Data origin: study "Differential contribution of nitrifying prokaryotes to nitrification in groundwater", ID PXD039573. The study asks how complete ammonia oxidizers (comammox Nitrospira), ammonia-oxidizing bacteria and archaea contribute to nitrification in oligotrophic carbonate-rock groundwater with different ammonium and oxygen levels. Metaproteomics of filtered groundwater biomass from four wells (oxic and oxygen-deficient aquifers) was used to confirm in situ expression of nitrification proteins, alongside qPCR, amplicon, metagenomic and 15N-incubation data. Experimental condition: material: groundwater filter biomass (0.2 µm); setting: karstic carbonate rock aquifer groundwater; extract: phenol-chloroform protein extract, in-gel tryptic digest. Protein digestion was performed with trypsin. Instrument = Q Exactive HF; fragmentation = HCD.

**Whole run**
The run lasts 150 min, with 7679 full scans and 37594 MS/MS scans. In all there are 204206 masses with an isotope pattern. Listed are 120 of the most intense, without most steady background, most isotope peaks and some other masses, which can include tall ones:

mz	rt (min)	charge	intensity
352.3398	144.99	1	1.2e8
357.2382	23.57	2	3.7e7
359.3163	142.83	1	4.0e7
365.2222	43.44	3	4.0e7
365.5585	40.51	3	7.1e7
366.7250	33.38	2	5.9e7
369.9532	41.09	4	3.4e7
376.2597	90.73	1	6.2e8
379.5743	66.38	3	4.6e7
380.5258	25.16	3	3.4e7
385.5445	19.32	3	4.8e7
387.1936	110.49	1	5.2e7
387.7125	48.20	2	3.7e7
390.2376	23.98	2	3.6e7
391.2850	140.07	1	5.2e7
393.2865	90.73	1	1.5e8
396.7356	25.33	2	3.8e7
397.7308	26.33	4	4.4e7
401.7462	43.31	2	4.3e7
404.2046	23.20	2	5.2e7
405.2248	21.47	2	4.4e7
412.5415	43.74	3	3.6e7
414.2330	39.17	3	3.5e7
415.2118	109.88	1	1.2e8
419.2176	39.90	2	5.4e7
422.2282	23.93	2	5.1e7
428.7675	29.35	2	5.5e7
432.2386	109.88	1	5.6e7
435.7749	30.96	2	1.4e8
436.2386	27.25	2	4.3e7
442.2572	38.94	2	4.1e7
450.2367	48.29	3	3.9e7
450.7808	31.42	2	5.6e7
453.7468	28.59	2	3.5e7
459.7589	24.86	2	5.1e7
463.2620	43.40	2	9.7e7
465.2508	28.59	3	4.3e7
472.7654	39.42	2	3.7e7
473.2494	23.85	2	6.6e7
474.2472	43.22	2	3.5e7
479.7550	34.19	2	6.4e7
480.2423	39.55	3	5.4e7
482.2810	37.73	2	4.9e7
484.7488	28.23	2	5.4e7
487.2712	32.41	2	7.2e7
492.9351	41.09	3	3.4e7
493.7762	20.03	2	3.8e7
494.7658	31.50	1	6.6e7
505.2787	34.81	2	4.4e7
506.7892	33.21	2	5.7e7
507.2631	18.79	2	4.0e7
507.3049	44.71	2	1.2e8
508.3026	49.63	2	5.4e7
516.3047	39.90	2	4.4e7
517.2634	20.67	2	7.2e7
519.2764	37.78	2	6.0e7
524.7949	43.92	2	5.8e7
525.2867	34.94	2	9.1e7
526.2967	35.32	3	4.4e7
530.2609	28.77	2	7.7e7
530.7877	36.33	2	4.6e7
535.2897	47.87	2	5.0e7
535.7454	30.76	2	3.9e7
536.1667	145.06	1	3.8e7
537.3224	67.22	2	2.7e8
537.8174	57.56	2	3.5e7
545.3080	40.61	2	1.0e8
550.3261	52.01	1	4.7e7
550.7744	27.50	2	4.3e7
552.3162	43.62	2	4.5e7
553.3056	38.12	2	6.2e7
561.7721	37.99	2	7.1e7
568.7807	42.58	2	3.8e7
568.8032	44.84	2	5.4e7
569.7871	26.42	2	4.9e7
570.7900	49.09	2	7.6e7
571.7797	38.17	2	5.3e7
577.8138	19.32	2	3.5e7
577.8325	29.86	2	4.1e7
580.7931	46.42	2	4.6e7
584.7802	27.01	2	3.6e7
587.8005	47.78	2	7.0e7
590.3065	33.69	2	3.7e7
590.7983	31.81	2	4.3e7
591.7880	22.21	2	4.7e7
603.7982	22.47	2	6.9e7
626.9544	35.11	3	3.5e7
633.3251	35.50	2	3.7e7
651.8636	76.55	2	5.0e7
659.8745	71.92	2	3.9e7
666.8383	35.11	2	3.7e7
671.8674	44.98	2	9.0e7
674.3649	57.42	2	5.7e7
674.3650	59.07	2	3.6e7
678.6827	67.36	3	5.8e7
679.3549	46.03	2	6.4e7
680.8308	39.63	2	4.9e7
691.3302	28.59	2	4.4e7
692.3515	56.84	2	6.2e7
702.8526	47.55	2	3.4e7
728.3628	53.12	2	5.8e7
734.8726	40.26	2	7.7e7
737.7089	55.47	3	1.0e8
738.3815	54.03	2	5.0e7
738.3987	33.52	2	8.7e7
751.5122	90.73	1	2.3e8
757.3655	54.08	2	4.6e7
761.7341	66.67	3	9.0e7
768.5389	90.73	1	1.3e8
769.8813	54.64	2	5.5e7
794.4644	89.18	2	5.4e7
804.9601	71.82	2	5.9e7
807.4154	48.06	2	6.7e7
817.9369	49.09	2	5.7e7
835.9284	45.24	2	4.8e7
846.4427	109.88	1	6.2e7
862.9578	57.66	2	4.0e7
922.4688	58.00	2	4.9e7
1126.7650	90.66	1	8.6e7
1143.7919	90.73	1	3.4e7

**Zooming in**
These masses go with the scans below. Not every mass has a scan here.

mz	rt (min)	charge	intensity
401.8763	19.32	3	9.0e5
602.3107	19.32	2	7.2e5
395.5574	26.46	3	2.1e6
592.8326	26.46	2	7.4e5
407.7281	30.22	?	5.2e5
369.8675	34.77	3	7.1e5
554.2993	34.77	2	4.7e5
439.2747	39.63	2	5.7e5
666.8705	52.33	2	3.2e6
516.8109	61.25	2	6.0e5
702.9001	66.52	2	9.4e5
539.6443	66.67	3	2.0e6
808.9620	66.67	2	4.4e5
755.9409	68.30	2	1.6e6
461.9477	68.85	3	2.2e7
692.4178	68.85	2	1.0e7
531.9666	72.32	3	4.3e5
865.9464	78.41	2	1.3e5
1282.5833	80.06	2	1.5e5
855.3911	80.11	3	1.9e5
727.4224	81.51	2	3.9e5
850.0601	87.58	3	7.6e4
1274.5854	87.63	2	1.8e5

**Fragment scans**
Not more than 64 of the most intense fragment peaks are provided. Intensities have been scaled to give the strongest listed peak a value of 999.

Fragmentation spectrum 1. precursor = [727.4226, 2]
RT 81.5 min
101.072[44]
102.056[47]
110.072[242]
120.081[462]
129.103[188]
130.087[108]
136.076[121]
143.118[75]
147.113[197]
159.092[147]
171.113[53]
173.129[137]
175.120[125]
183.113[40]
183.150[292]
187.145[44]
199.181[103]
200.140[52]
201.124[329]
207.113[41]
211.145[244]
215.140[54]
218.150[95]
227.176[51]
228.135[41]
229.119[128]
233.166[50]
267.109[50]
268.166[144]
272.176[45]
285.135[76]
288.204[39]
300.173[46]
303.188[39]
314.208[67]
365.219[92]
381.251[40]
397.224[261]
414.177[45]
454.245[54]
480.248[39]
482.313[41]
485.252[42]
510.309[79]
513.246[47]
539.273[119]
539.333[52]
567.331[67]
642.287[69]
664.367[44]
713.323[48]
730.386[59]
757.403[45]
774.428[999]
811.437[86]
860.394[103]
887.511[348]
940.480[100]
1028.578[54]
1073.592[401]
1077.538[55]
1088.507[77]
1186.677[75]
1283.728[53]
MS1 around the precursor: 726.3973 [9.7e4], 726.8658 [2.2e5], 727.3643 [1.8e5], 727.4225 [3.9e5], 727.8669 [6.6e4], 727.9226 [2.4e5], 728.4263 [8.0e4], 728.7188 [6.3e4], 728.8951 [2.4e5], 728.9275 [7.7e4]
Interpretation: GLPLWLPNGAFIR - 99%
Peaks accounted for: 120.081 is imm. F | 143.118 is a2 | 159.092 is imm. W | 171.113 is b2 | 175.120 is y1 | 183.150 is internal LP-CO | 211.145 is internal LP | 268.166 is b3 | 272.176 is internal LW-CO | 288.204 is y2 | 300.173 is internal LW | 381.251 is b4 | 397.224 is internal PLW | 510.309 is internal LPLW | 539.333 is a5 | 567.331 is b5 | 757.403 is y7-NH3 | 774.428 is y7 | 887.511 is y8 | 1073.592 is y9 | 1186.677 is y10 | 1283.728 is y11

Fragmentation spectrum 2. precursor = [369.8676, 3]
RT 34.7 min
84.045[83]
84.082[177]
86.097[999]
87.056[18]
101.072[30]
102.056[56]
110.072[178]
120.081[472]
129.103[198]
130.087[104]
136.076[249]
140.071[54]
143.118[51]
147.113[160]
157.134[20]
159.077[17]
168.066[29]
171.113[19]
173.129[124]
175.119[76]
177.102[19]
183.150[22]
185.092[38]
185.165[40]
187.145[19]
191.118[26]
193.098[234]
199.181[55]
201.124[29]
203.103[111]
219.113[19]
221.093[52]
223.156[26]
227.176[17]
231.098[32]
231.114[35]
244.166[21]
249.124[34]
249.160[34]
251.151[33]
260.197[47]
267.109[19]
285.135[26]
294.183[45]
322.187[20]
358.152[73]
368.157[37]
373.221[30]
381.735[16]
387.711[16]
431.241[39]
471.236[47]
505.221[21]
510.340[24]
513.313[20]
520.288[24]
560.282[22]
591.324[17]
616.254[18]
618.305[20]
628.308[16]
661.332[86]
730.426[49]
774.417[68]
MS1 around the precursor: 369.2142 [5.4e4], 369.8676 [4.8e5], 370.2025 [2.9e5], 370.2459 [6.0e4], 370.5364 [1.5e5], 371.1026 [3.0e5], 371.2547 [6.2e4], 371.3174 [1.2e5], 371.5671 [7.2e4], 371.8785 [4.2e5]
Interpretation: TEFGYHLIK - 99%
Peaks accounted for: 84.045 is imm. E-H2O | 84.082 is imm. K-NH3 | 86.097 is imm. L/I | 102.056 is imm. E | 110.072 is imm. H | 120.081 is imm. F | 129.103 is y1-H2O | 130.087 is y1-NH3 | 136.076 is imm. Y | 147.113 is y1 | 187.145 is y3²⁺ | 193.098 is internal GY-CO | 199.181 is internal LI-CO | 203.103 is a2 | 221.093 is internal GY | 223.156 is internal HL-CO | 227.176 is internal LI | 231.098 is b2 | 251.151 is internal HL | 260.197 is y2 | 358.152 is internal GYH | 368.157 is b6²⁺ | 471.236 is internal GYHL | 505.221 is internal FGYH | 510.340 is y4 | 730.426 is y6

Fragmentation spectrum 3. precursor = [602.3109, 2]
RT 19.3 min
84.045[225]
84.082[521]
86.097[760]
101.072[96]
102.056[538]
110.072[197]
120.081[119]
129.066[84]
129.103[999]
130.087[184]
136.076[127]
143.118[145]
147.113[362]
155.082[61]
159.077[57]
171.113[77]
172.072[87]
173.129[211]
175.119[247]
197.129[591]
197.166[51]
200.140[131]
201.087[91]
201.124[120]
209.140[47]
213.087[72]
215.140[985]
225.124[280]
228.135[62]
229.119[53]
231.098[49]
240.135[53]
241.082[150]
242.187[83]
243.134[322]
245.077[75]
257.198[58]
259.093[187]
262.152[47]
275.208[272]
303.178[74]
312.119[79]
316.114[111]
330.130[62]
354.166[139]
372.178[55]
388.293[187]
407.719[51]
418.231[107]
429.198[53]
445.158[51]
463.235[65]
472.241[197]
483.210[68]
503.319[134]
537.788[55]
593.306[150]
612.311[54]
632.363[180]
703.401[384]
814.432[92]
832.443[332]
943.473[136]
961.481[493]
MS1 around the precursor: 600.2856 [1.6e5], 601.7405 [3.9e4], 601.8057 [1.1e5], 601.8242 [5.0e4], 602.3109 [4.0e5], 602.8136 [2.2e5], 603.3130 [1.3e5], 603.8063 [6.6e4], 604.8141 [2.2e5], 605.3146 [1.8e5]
Interpretation: ELEEAEDIKK - 99%
Peaks accounted for: 84.045 is imm. E-H2O | 84.082 is imm. K-NH3 | 86.097 is imm. L/I | 102.056 is a1 | 129.103 is y1-H2O | 130.087 is y1-NH3 | 147.113 is y1 | 201.087 is internal EA | 201.124 is internal DI-CO | 215.140 is a2 | 225.124 is b2-H2O | 229.119 is internal DI | 231.098 is internal EE-CO | 241.082 is internal EE-H2O | 242.187 is internal IK | 243.134 is b2 | 245.077 is internal ED | 257.198 is y2-H2O | 259.093 is internal EE | 275.208 is y2 | 312.119 is internal EEA-H2O | 316.114 is internal AED | 330.130 is internal EEA | 354.166 is b3-H2O | 372.178 is b3 | 388.293 is y3 | 407.719 is y7-H2O²⁺ | 429.198 is internal AEDI | 445.158 is internal EAED | 472.241 is y8-H2O²⁺ | 483.210 is b4-H2O | 503.319 is y4 | 537.788 is y9²⁺ | 593.306 is precursor-H2O²⁺ | 632.363 is y5 | 703.401 is y6 | 814.432 is y7-H2O | 832.443 is y7 | 943.473 is y8-H2O | 961.481 is y8

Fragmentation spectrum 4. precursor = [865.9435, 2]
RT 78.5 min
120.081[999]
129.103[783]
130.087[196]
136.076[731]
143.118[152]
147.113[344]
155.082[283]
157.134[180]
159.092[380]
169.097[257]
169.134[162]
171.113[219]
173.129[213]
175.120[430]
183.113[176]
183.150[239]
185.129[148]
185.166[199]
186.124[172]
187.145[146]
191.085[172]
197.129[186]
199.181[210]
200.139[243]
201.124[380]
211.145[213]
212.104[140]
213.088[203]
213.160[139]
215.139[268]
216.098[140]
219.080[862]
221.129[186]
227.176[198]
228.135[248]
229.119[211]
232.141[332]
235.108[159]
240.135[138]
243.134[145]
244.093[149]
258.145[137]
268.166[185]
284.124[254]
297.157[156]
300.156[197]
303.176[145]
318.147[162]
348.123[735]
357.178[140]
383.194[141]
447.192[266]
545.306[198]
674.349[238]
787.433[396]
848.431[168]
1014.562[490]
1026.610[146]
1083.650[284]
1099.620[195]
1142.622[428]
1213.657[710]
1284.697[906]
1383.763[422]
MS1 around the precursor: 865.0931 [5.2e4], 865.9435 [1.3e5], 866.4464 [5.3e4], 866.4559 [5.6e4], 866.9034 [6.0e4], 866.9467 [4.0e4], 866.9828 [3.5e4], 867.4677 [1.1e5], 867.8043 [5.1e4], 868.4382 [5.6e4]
Interpretation: M[+15.9949]AEVAAQNIIEALEGR - 99%
Peaks accounted for: 155.082 is b2-CH4SO | 175.120 is y1 | 191.085 is a2 | 219.080 is b2 | 232.141 is y2 | 284.124 is b3-CH4SO | 300.156 is internal AEV | 348.123 is b3 | 383.194 is b4-CH4SO | 447.192 is b4 | 545.306 is y5 | 674.349 is y6 | 787.433 is y7 | 1014.562 is y9 | 1142.622 is y10 | 1213.657 is y11 | 1284.697 is y12 | 1383.763 is y13

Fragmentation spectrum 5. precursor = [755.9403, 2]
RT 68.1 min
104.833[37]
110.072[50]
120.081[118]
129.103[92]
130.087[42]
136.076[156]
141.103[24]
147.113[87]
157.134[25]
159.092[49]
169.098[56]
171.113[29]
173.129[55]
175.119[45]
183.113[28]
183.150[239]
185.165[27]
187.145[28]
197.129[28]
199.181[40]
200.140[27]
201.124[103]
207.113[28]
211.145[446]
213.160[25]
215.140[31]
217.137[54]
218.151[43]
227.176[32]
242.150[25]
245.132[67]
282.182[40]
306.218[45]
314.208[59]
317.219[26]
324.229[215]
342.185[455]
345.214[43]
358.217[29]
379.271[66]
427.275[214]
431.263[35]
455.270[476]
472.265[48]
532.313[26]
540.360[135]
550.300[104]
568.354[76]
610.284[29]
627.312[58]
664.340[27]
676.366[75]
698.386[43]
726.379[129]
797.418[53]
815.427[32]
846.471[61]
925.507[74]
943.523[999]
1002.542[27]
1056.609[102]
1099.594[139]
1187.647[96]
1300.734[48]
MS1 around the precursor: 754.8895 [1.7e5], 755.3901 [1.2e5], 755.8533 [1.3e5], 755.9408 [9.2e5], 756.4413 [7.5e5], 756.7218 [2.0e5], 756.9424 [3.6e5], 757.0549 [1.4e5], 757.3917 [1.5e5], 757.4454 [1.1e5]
Interpretation: LPIMIPGLGSTNVAK - 99%
Peaks accounted for: 129.103 is y1-H2O | 130.087 is y1-NH3 | 147.113 is y1 | 171.113 is internal GL | 183.150 is a2 | 200.140 is y2-H2O | 201.124 is y2-NH3 | 211.145 is b2 | 217.137 is internal IM-CO | 218.151 is y2 | 245.132 is internal IM | 306.218 is b3-H2O | 317.219 is y3 | 324.229 is b3 | 342.185 is internal PIM | 358.217 is internal IMI | 427.275 is a4 | 431.263 is y4 | 455.270 is b4 | 472.265 is y10²⁺ | 532.313 is y5 | 540.360 is a5 | 568.354 is b5 | 676.366 is y7 | 846.471 is y9 | 925.507 is y10-H2O | 943.523 is y10 | 1056.609 is y11 | 1187.647 is y12 | 1300.734 is y13

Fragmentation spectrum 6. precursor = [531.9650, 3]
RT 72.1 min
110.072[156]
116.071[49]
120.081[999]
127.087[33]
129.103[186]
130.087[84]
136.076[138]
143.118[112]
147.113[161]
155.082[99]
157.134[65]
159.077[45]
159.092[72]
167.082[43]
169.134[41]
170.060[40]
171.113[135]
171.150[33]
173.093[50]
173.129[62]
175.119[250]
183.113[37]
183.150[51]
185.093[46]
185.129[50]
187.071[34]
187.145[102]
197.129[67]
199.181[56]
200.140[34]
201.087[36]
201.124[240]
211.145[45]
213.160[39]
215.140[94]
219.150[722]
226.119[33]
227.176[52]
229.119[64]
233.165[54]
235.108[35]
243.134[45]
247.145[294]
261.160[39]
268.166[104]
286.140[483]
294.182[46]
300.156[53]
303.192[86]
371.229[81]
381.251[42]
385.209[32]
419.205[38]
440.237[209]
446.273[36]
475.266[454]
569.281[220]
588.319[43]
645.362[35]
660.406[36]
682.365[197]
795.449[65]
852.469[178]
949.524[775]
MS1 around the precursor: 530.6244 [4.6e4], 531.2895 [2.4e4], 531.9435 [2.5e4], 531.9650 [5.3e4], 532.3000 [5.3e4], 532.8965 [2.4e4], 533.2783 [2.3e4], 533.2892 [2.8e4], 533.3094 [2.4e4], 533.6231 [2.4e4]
Interpretation: FVVADIPGLLEGAHR - 99%
Peaks accounted for: 110.072 is imm. H | 120.081 is imm. F | 127.087 is internal PG-CO | 143.118 is internal VA-CO | 155.082 is internal PG | 159.077 is internal AD-CO | 171.113 is internal VA | 175.119 is y1 | 183.150 is internal IP-CO | 187.071 is internal AD | 199.181 is internal LL-CO | 201.124 is internal DI-CO | 211.145 is internal IP | 215.140 is internal LE-CO | 219.150 is a2 | 227.176 is internal LL | 229.119 is internal DI | 243.134 is internal LE | 247.145 is b2 | 268.166 is internal IPG | 286.140 is internal VAD | 300.156 is internal ADI | 381.251 is internal IPGL | 385.209 is internal VVAD | 440.237 is y4 | 475.266 is y9²⁺ | 569.281 is y5 | 645.362 is b6 | 682.365 is y6 | 795.449 is y7 | 852.469 is y8 | 949.524 is y9

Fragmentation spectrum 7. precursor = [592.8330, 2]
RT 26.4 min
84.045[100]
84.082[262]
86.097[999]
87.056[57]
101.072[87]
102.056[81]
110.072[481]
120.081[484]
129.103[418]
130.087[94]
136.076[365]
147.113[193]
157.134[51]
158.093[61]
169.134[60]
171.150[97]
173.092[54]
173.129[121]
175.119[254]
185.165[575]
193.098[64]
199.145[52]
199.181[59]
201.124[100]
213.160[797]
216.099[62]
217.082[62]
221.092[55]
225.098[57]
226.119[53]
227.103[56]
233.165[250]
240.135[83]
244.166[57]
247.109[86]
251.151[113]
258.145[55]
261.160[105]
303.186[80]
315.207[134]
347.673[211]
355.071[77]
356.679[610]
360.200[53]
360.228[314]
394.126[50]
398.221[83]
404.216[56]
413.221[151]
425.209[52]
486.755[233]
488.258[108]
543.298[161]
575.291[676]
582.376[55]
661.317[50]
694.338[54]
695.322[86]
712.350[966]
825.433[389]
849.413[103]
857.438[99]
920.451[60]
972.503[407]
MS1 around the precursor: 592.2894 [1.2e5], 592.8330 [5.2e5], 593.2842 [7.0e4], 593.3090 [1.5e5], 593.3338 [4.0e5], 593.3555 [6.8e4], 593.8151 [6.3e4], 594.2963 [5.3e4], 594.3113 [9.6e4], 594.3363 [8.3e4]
Interpretation: VLFIHSQANR - 99%
Peaks accounted for: 84.045 is imm. Q-NH3 | 86.097 is imm. L/I | 87.056 is imm. N | 101.072 is imm. Q | 110.072 is imm. H | 120.081 is imm. F | 158.093 is y1-NH3 | 175.119 is y1 | 185.165 is a2 | 213.160 is b2 | 216.099 is internal SQ | 225.098 is internal HS | 233.165 is internal LF-CO | 251.151 is internal IH | 261.160 is internal LF | 347.673 is y6-H2O²⁺ | 356.679 is y6²⁺ | 360.200 is y3 | 360.228 is b3 | 398.221 is internal FIH | 404.216 is y7-H2O²⁺ | 413.221 is y7²⁺ | 486.755 is y8²⁺ | 488.258 is y4 | 543.298 is y9²⁺ | 575.291 is y5 | 694.338 is y6-H2O | 695.322 is y6-NH3 | 712.350 is y6 | 825.433 is y7 | 972.503 is y8

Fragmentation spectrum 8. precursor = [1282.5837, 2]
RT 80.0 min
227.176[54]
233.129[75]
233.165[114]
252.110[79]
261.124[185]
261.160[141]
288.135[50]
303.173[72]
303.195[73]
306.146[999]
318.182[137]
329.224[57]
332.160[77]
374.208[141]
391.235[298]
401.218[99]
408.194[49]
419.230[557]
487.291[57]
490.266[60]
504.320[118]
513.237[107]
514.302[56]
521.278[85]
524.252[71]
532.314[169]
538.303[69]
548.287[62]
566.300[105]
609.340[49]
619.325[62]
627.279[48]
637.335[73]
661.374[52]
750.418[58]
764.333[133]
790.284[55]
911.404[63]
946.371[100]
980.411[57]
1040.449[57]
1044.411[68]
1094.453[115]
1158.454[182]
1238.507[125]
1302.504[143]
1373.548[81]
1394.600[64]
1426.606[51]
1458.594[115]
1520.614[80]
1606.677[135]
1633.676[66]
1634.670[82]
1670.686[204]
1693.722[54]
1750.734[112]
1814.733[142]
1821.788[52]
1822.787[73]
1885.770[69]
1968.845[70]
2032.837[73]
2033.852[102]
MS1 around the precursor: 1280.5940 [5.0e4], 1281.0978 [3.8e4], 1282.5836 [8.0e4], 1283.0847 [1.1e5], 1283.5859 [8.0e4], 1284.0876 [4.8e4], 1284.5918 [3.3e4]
Interpretation: TGFIIFAGSPDGVM[+15.9949]DEFHNPYAY - 99%
Peaks accounted for: 227.176 is internal II | 233.129 is internal PY-CO | 233.165 is internal FI-CO | 252.110 is internal HN | 261.124 is internal PY | 261.160 is internal FI | 288.135 is b3-H2O | 306.146 is b3 | 318.182 is internal GFI | 332.160 is internal PYA | 391.235 is a4 | 401.218 is b4-H2O | 419.230 is b4 | 504.320 is a5 | 513.237 is y4 | 514.302 is b5-H2O | 532.314 is b5 | 627.279 is y5 | 661.374 is b6-H2O | 750.418 is b7 | 764.333 is y6 | 911.404 is y7 | 1040.449 is y8 | 1238.507 is y10-CH4SO | 1302.504 is y10 | 1394.600 is y12-CH4SO | 1458.594 is y12 | 1606.677 is y14-CH4SO | 1670.686 is y14 | 1693.722 is y15-CH4SO | 1750.734 is y16-CH4SO | 1814.733 is y16 | 1885.770 is y17 | 1968.845 is y18-CH4SO | 2032.837 is y18 | 2033.852 is y18 iso1

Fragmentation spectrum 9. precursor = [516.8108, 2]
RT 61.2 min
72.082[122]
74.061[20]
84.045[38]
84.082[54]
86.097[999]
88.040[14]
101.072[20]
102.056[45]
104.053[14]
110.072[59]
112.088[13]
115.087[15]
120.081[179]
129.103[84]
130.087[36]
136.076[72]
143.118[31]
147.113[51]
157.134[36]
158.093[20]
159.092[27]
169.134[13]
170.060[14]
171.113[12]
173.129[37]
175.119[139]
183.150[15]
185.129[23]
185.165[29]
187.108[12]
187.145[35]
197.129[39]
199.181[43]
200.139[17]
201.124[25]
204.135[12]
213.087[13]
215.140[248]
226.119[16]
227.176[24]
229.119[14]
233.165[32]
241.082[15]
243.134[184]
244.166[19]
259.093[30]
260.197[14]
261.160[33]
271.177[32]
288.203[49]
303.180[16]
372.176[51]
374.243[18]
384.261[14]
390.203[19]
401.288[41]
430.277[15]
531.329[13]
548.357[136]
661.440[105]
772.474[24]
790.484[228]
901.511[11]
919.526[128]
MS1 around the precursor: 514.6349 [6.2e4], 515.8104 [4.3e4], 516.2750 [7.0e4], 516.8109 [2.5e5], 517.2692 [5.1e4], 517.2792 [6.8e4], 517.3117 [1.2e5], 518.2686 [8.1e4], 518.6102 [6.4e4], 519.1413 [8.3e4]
Interpretation: IEEIFLLR - 99%
Peaks accounted for: 84.045 is imm. E-H2O | 86.097 is imm. L/I | 102.056 is imm. E | 112.088 is imm. R-NH3 | 120.081 is imm. F | 158.093 is y1-NH3 | 175.119 is y1 | 199.181 is internal LL-CO | 215.140 is a2 | 227.176 is internal LL | 233.165 is internal IF-CO | 241.082 is internal EE-H2O | 243.134 is b2 | 259.093 is internal EE | 261.160 is internal IF | 271.177 is y2-NH3 | 288.203 is y2 | 372.176 is b3 | 374.243 is internal IFL | 384.261 is y3-NH3 | 390.203 is internal EIF | 401.288 is y3 | 531.329 is y4-NH3 | 548.357 is y4 | 661.440 is y5 | 772.474 is y6-H2O | 790.484 is y6 | 901.511 is y7-H2O | 919.526 is y7

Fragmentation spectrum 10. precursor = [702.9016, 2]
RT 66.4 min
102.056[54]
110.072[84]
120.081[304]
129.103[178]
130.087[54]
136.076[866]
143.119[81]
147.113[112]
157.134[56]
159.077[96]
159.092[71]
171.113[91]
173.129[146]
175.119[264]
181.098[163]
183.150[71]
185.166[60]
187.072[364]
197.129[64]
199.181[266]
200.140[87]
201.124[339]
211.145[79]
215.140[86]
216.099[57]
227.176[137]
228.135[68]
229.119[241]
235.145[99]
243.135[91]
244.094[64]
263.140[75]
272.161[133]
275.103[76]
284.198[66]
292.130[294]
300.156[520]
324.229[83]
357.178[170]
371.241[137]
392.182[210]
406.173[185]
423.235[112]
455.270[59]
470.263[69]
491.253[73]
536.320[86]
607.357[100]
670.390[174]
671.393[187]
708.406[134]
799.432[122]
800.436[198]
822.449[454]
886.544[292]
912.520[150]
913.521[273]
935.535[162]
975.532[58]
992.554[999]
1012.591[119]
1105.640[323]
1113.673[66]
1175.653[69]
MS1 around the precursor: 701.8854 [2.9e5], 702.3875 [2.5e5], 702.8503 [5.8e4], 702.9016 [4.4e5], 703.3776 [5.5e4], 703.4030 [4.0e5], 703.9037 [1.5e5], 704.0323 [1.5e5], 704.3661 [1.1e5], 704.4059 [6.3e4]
Interpretation: GEIIGINTAIFTR - 99%
Peaks accounted for: 102.056 is imm. E | 120.081 is imm. F | 159.077 is a2 | 175.119 is y1 | 187.072 is b2 | 272.161 is a3 | 284.198 is internal IIG | 300.156 is b3 | 423.235 is y3 | 470.263 is b5 | 536.320 is y4 | 607.357 is y5 | 708.406 is y6 | 822.449 is y7 | 935.535 is y8 | 975.532 is y9-NH3 | 992.554 is y9 | 1105.640 is y10

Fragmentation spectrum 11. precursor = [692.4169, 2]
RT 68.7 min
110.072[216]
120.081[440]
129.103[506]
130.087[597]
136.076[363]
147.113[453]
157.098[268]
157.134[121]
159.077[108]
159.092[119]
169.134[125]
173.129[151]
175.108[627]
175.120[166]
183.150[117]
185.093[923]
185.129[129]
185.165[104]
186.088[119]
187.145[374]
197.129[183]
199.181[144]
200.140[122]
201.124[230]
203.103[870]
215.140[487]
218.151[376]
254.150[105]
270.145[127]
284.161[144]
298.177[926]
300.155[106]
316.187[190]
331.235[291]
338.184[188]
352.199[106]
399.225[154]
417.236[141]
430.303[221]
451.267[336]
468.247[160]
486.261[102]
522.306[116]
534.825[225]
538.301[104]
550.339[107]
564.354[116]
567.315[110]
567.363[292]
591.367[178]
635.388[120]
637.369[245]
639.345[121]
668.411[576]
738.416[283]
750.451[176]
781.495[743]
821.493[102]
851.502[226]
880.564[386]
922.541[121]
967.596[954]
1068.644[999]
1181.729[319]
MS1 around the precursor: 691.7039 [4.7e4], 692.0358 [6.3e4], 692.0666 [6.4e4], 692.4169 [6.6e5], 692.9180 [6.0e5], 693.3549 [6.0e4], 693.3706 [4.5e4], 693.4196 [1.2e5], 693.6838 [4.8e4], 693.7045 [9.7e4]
Interpretation: TTLTSVITHVLAK - 99%
Peaks accounted for: 110.072 is imm. H | 129.103 is y1-H2O | 130.087 is y1-NH3 | 147.113 is y1 | 157.134 is internal LA-CO | 175.108 is a2 | 185.093 is b2-H2O | 185.129 is internal LA | 187.145 is internal TL-CO | 197.129 is internal TL-H2O | 200.140 is y2-H2O | 201.124 is y2-NH3 | 203.103 is b2 | 215.140 is internal TL | 218.151 is y2 | 298.177 is b3-H2O | 316.187 is b3 | 331.235 is y3 | 338.184 is internal THV | 352.199 is internal ITH | 399.225 is b4-H2O | 417.236 is b4 | 430.303 is y4 | 451.267 is internal VITH | 486.261 is b5-H2O | 534.825 is y10²⁺ | 550.339 is y5-NH3 | 567.363 is y5 | 591.367 is y11²⁺ | 668.411 is y6 | 781.495 is y7 | 880.564 is y8 | 967.596 is y9 | 1068.644 is y10 | 1181.729 is y11

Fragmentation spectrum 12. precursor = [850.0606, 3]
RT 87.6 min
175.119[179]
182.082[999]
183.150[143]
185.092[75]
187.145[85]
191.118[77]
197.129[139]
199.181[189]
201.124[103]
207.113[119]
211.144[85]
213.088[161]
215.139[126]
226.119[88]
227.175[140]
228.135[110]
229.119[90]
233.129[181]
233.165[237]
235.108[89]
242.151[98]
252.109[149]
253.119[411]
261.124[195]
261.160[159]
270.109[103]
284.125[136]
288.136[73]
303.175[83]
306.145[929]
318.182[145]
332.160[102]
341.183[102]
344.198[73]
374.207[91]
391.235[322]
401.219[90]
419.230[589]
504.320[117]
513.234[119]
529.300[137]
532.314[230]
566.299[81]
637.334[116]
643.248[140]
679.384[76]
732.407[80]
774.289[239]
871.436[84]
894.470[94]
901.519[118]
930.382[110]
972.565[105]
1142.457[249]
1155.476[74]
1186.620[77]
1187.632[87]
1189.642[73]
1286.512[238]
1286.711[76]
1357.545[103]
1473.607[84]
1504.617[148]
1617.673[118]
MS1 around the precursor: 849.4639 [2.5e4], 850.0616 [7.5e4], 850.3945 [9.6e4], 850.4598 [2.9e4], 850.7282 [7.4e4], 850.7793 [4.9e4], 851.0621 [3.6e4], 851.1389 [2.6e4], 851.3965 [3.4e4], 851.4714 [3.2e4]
Relative to scan 8, the neutral mass is about 15.99 Da lighter. The peaks in common include scan 8's b3, b4, b5 and y4. Moved by the same mass: scan 8's y10 to 1286.512.
Interpretation: TGFIIFAGSPDGVMDEFHNPYAY - 90%
Peaks accounted for: 182.082 is y1 | 235.108 is y2-H2O | 253.119 is y2 | 270.109 is internal PDG | 288.136 is b3-H2O | 306.145 is b3 | 318.182 is internal GFI | 332.160 is internal PYA | 391.235 is a4 | 401.219 is b4-H2O | 419.230 is b4 | 504.320 is a5 | 513.234 is y4 | 532.314 is b5 | 679.384 is b6 | 732.407 is b7-H2O | 894.470 is b9 | 1155.476 is y9 | 1286.512 is y10

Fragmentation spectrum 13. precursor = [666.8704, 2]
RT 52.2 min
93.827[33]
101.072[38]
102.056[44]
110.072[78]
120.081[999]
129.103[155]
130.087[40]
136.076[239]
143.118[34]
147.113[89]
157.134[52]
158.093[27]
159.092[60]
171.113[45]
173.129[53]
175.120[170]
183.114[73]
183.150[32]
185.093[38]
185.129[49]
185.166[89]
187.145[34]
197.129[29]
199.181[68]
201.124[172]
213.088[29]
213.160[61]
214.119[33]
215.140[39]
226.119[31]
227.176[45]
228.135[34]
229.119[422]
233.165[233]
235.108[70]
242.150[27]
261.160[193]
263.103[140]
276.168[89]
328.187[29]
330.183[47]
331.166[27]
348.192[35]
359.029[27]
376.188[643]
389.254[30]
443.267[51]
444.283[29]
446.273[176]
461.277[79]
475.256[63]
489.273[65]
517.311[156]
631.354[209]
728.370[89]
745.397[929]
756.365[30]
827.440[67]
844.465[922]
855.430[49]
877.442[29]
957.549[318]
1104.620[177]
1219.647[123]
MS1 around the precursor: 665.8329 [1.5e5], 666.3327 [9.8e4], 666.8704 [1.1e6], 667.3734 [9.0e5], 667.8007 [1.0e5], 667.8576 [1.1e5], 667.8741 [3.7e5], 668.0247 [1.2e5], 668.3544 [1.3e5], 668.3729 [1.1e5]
Interpretation: IDFLVNNAGITR - 99%
Peaks accounted for: 120.081 is imm. F | 143.118 is internal GI-CO | 158.093 is y1-NH3 | 171.113 is internal GI | 175.120 is y1 | 185.166 is internal LV-CO | 187.145 is internal IT-CO | 197.129 is internal IT-H2O | 201.124 is a2 | 213.160 is internal LV | 214.119 is internal VN | 215.140 is internal IT | 229.119 is b2 | 233.165 is internal FL-CO | 235.108 is internal DF-CO | 242.150 is internal AGI | 261.160 is internal FL | 263.103 is internal DF | 276.168 is y2 | 348.192 is a3 | 376.188 is b3 | 389.254 is y3 | 446.273 is y4 | 461.277 is a4 | 475.256 is internal DFLV | 489.273 is b4 | 517.311 is y5 | 631.354 is y6 | 728.370 is y7-NH3 | 745.397 is y7 | 827.440 is y8-NH3 | 844.465 is y8 | 957.549 is y9 | 1104.620 is y10 | 1219.647 is y11

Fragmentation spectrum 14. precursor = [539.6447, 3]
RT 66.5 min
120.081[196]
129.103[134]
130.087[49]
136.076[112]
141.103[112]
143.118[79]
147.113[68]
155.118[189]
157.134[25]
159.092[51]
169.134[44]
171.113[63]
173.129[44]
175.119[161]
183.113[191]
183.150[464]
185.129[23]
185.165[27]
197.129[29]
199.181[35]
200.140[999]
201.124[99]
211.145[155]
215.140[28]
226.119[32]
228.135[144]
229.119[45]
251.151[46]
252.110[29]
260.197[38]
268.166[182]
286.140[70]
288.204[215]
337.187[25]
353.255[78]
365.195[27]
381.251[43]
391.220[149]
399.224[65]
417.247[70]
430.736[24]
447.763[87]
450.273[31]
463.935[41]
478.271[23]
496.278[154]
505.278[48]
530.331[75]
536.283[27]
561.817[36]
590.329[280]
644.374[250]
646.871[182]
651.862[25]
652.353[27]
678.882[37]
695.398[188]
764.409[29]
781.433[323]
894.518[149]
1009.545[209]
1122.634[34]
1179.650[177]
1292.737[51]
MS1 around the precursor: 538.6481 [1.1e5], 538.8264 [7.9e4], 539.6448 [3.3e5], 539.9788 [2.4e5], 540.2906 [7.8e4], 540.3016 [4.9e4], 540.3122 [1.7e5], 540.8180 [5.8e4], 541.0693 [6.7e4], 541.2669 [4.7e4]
Interpretation: NIPLGLEIHNIEVR - 90%
Peaks accounted for: 175.119 is y1 | 200.140 is a2 | 228.135 is b2 | 268.166 is internal PLG | 365.195 is internal IHN | 381.251 is internal IPLG | 463.935 is y12³⁺ | 478.271 is b5-NH3 | 505.278 is y8²⁺ | 561.817 is y9²⁺ | 590.329 is y10²⁺ | 646.871 is y11²⁺ | 695.398 is y12²⁺ | 1009.545 is y8 | 1122.634 is y9 | 1179.650 is y10 | 1292.737 is y11

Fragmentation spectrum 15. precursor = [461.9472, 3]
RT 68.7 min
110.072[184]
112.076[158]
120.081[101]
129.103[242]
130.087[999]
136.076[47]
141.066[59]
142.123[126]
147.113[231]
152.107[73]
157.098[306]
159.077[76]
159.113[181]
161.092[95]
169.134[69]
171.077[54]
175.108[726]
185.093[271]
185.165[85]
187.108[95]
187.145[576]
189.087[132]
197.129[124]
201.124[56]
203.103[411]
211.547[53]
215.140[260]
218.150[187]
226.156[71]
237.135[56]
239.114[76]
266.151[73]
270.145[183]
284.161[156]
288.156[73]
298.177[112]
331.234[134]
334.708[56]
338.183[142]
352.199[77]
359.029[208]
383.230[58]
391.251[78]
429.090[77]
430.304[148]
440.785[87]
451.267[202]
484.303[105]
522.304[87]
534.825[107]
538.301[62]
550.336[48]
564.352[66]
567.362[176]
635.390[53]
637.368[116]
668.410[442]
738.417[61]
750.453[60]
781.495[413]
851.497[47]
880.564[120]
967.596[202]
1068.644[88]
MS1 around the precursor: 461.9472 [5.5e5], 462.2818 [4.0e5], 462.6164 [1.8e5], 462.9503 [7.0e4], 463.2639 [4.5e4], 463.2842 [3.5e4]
Same neutral mass as scan 11, in a different charge state and at about the same time. Recurring here: that scan's y4, y5, y6, y7, y8, y9, y10 and y10²⁺.
Interpretation: TTLTSVITHVLAK - 99%
Peaks accounted for: 110.072 is imm. H | 129.103 is y1-H2O | 130.087 is y1-NH3 | 147.113 is y1 | 159.113 is internal SV-CO | 161.092 is internal TS-CO | 171.077 is internal TS-H2O | 175.108 is a2 | 185.093 is b2-H2O | 187.108 is internal SV | 187.145 is internal TL-CO | 189.087 is internal TS | 197.129 is internal TL-H2O | 201.124 is y2-NH3 | 203.103 is b2 | 215.140 is internal TL | 218.150 is y2 | 237.135 is internal HV | 239.114 is internal TH | 270.145 is internal TSV-H2O | 288.156 is internal TSV | 298.177 is b3-H2O | 331.234 is y3 | 334.708 is y6²⁺ | 338.183 is internal THV | 352.199 is internal ITH | 391.251 is y7²⁺ | 430.304 is y4 | 440.785 is y8²⁺ | 451.267 is internal VITH | 484.303 is y9²⁺ | 534.825 is y10²⁺ | 550.336 is y5-NH3 | 567.362 is y5 | 668.410 is y6 | 781.495 is y7 | 880.564 is y8 | 967.596 is y9 | 1068.644 is y10

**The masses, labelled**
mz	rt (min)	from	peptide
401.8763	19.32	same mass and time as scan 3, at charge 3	ELEEAEDIKK
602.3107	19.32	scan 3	ELEEAEDIKK
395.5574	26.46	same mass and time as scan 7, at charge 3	VLFIHSQANR
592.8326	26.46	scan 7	VLFIHSQANR
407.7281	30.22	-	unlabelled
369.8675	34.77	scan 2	TEFGYHLIK
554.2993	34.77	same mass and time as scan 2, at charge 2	TEFGYHLIK
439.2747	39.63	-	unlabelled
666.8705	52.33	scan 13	IDFLVNNAGITR
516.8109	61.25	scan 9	IEEIFLLR
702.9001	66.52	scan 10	GEIIGINTAIFTR
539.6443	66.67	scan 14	NIPLGLEIHNIEVR
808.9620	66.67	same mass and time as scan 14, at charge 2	NIPLGLEIHNIEVR
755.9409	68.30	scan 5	LPIMIPGLGSTNVAK
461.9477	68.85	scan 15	TTLTSVITHVLAK
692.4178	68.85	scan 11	TTLTSVITHVLAK
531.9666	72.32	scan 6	FVVADIPGLLEGAHR
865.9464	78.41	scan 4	M[+15.9949]AEVAAQNIIEALEGR
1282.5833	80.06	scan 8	TGFIIFAGSPDGVM[+15.9949]DEFHNPYAY
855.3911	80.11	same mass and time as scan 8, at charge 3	TGFIIFAGSPDGVM[+15.9949]DEFHNPYAY
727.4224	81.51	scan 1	GLPLWLPNGAFIR
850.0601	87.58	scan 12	TGFIIFAGSPDGVMDEFHNPYAY
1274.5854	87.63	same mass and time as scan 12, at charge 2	TGFIIFAGSPDGVMDEFHNPYAY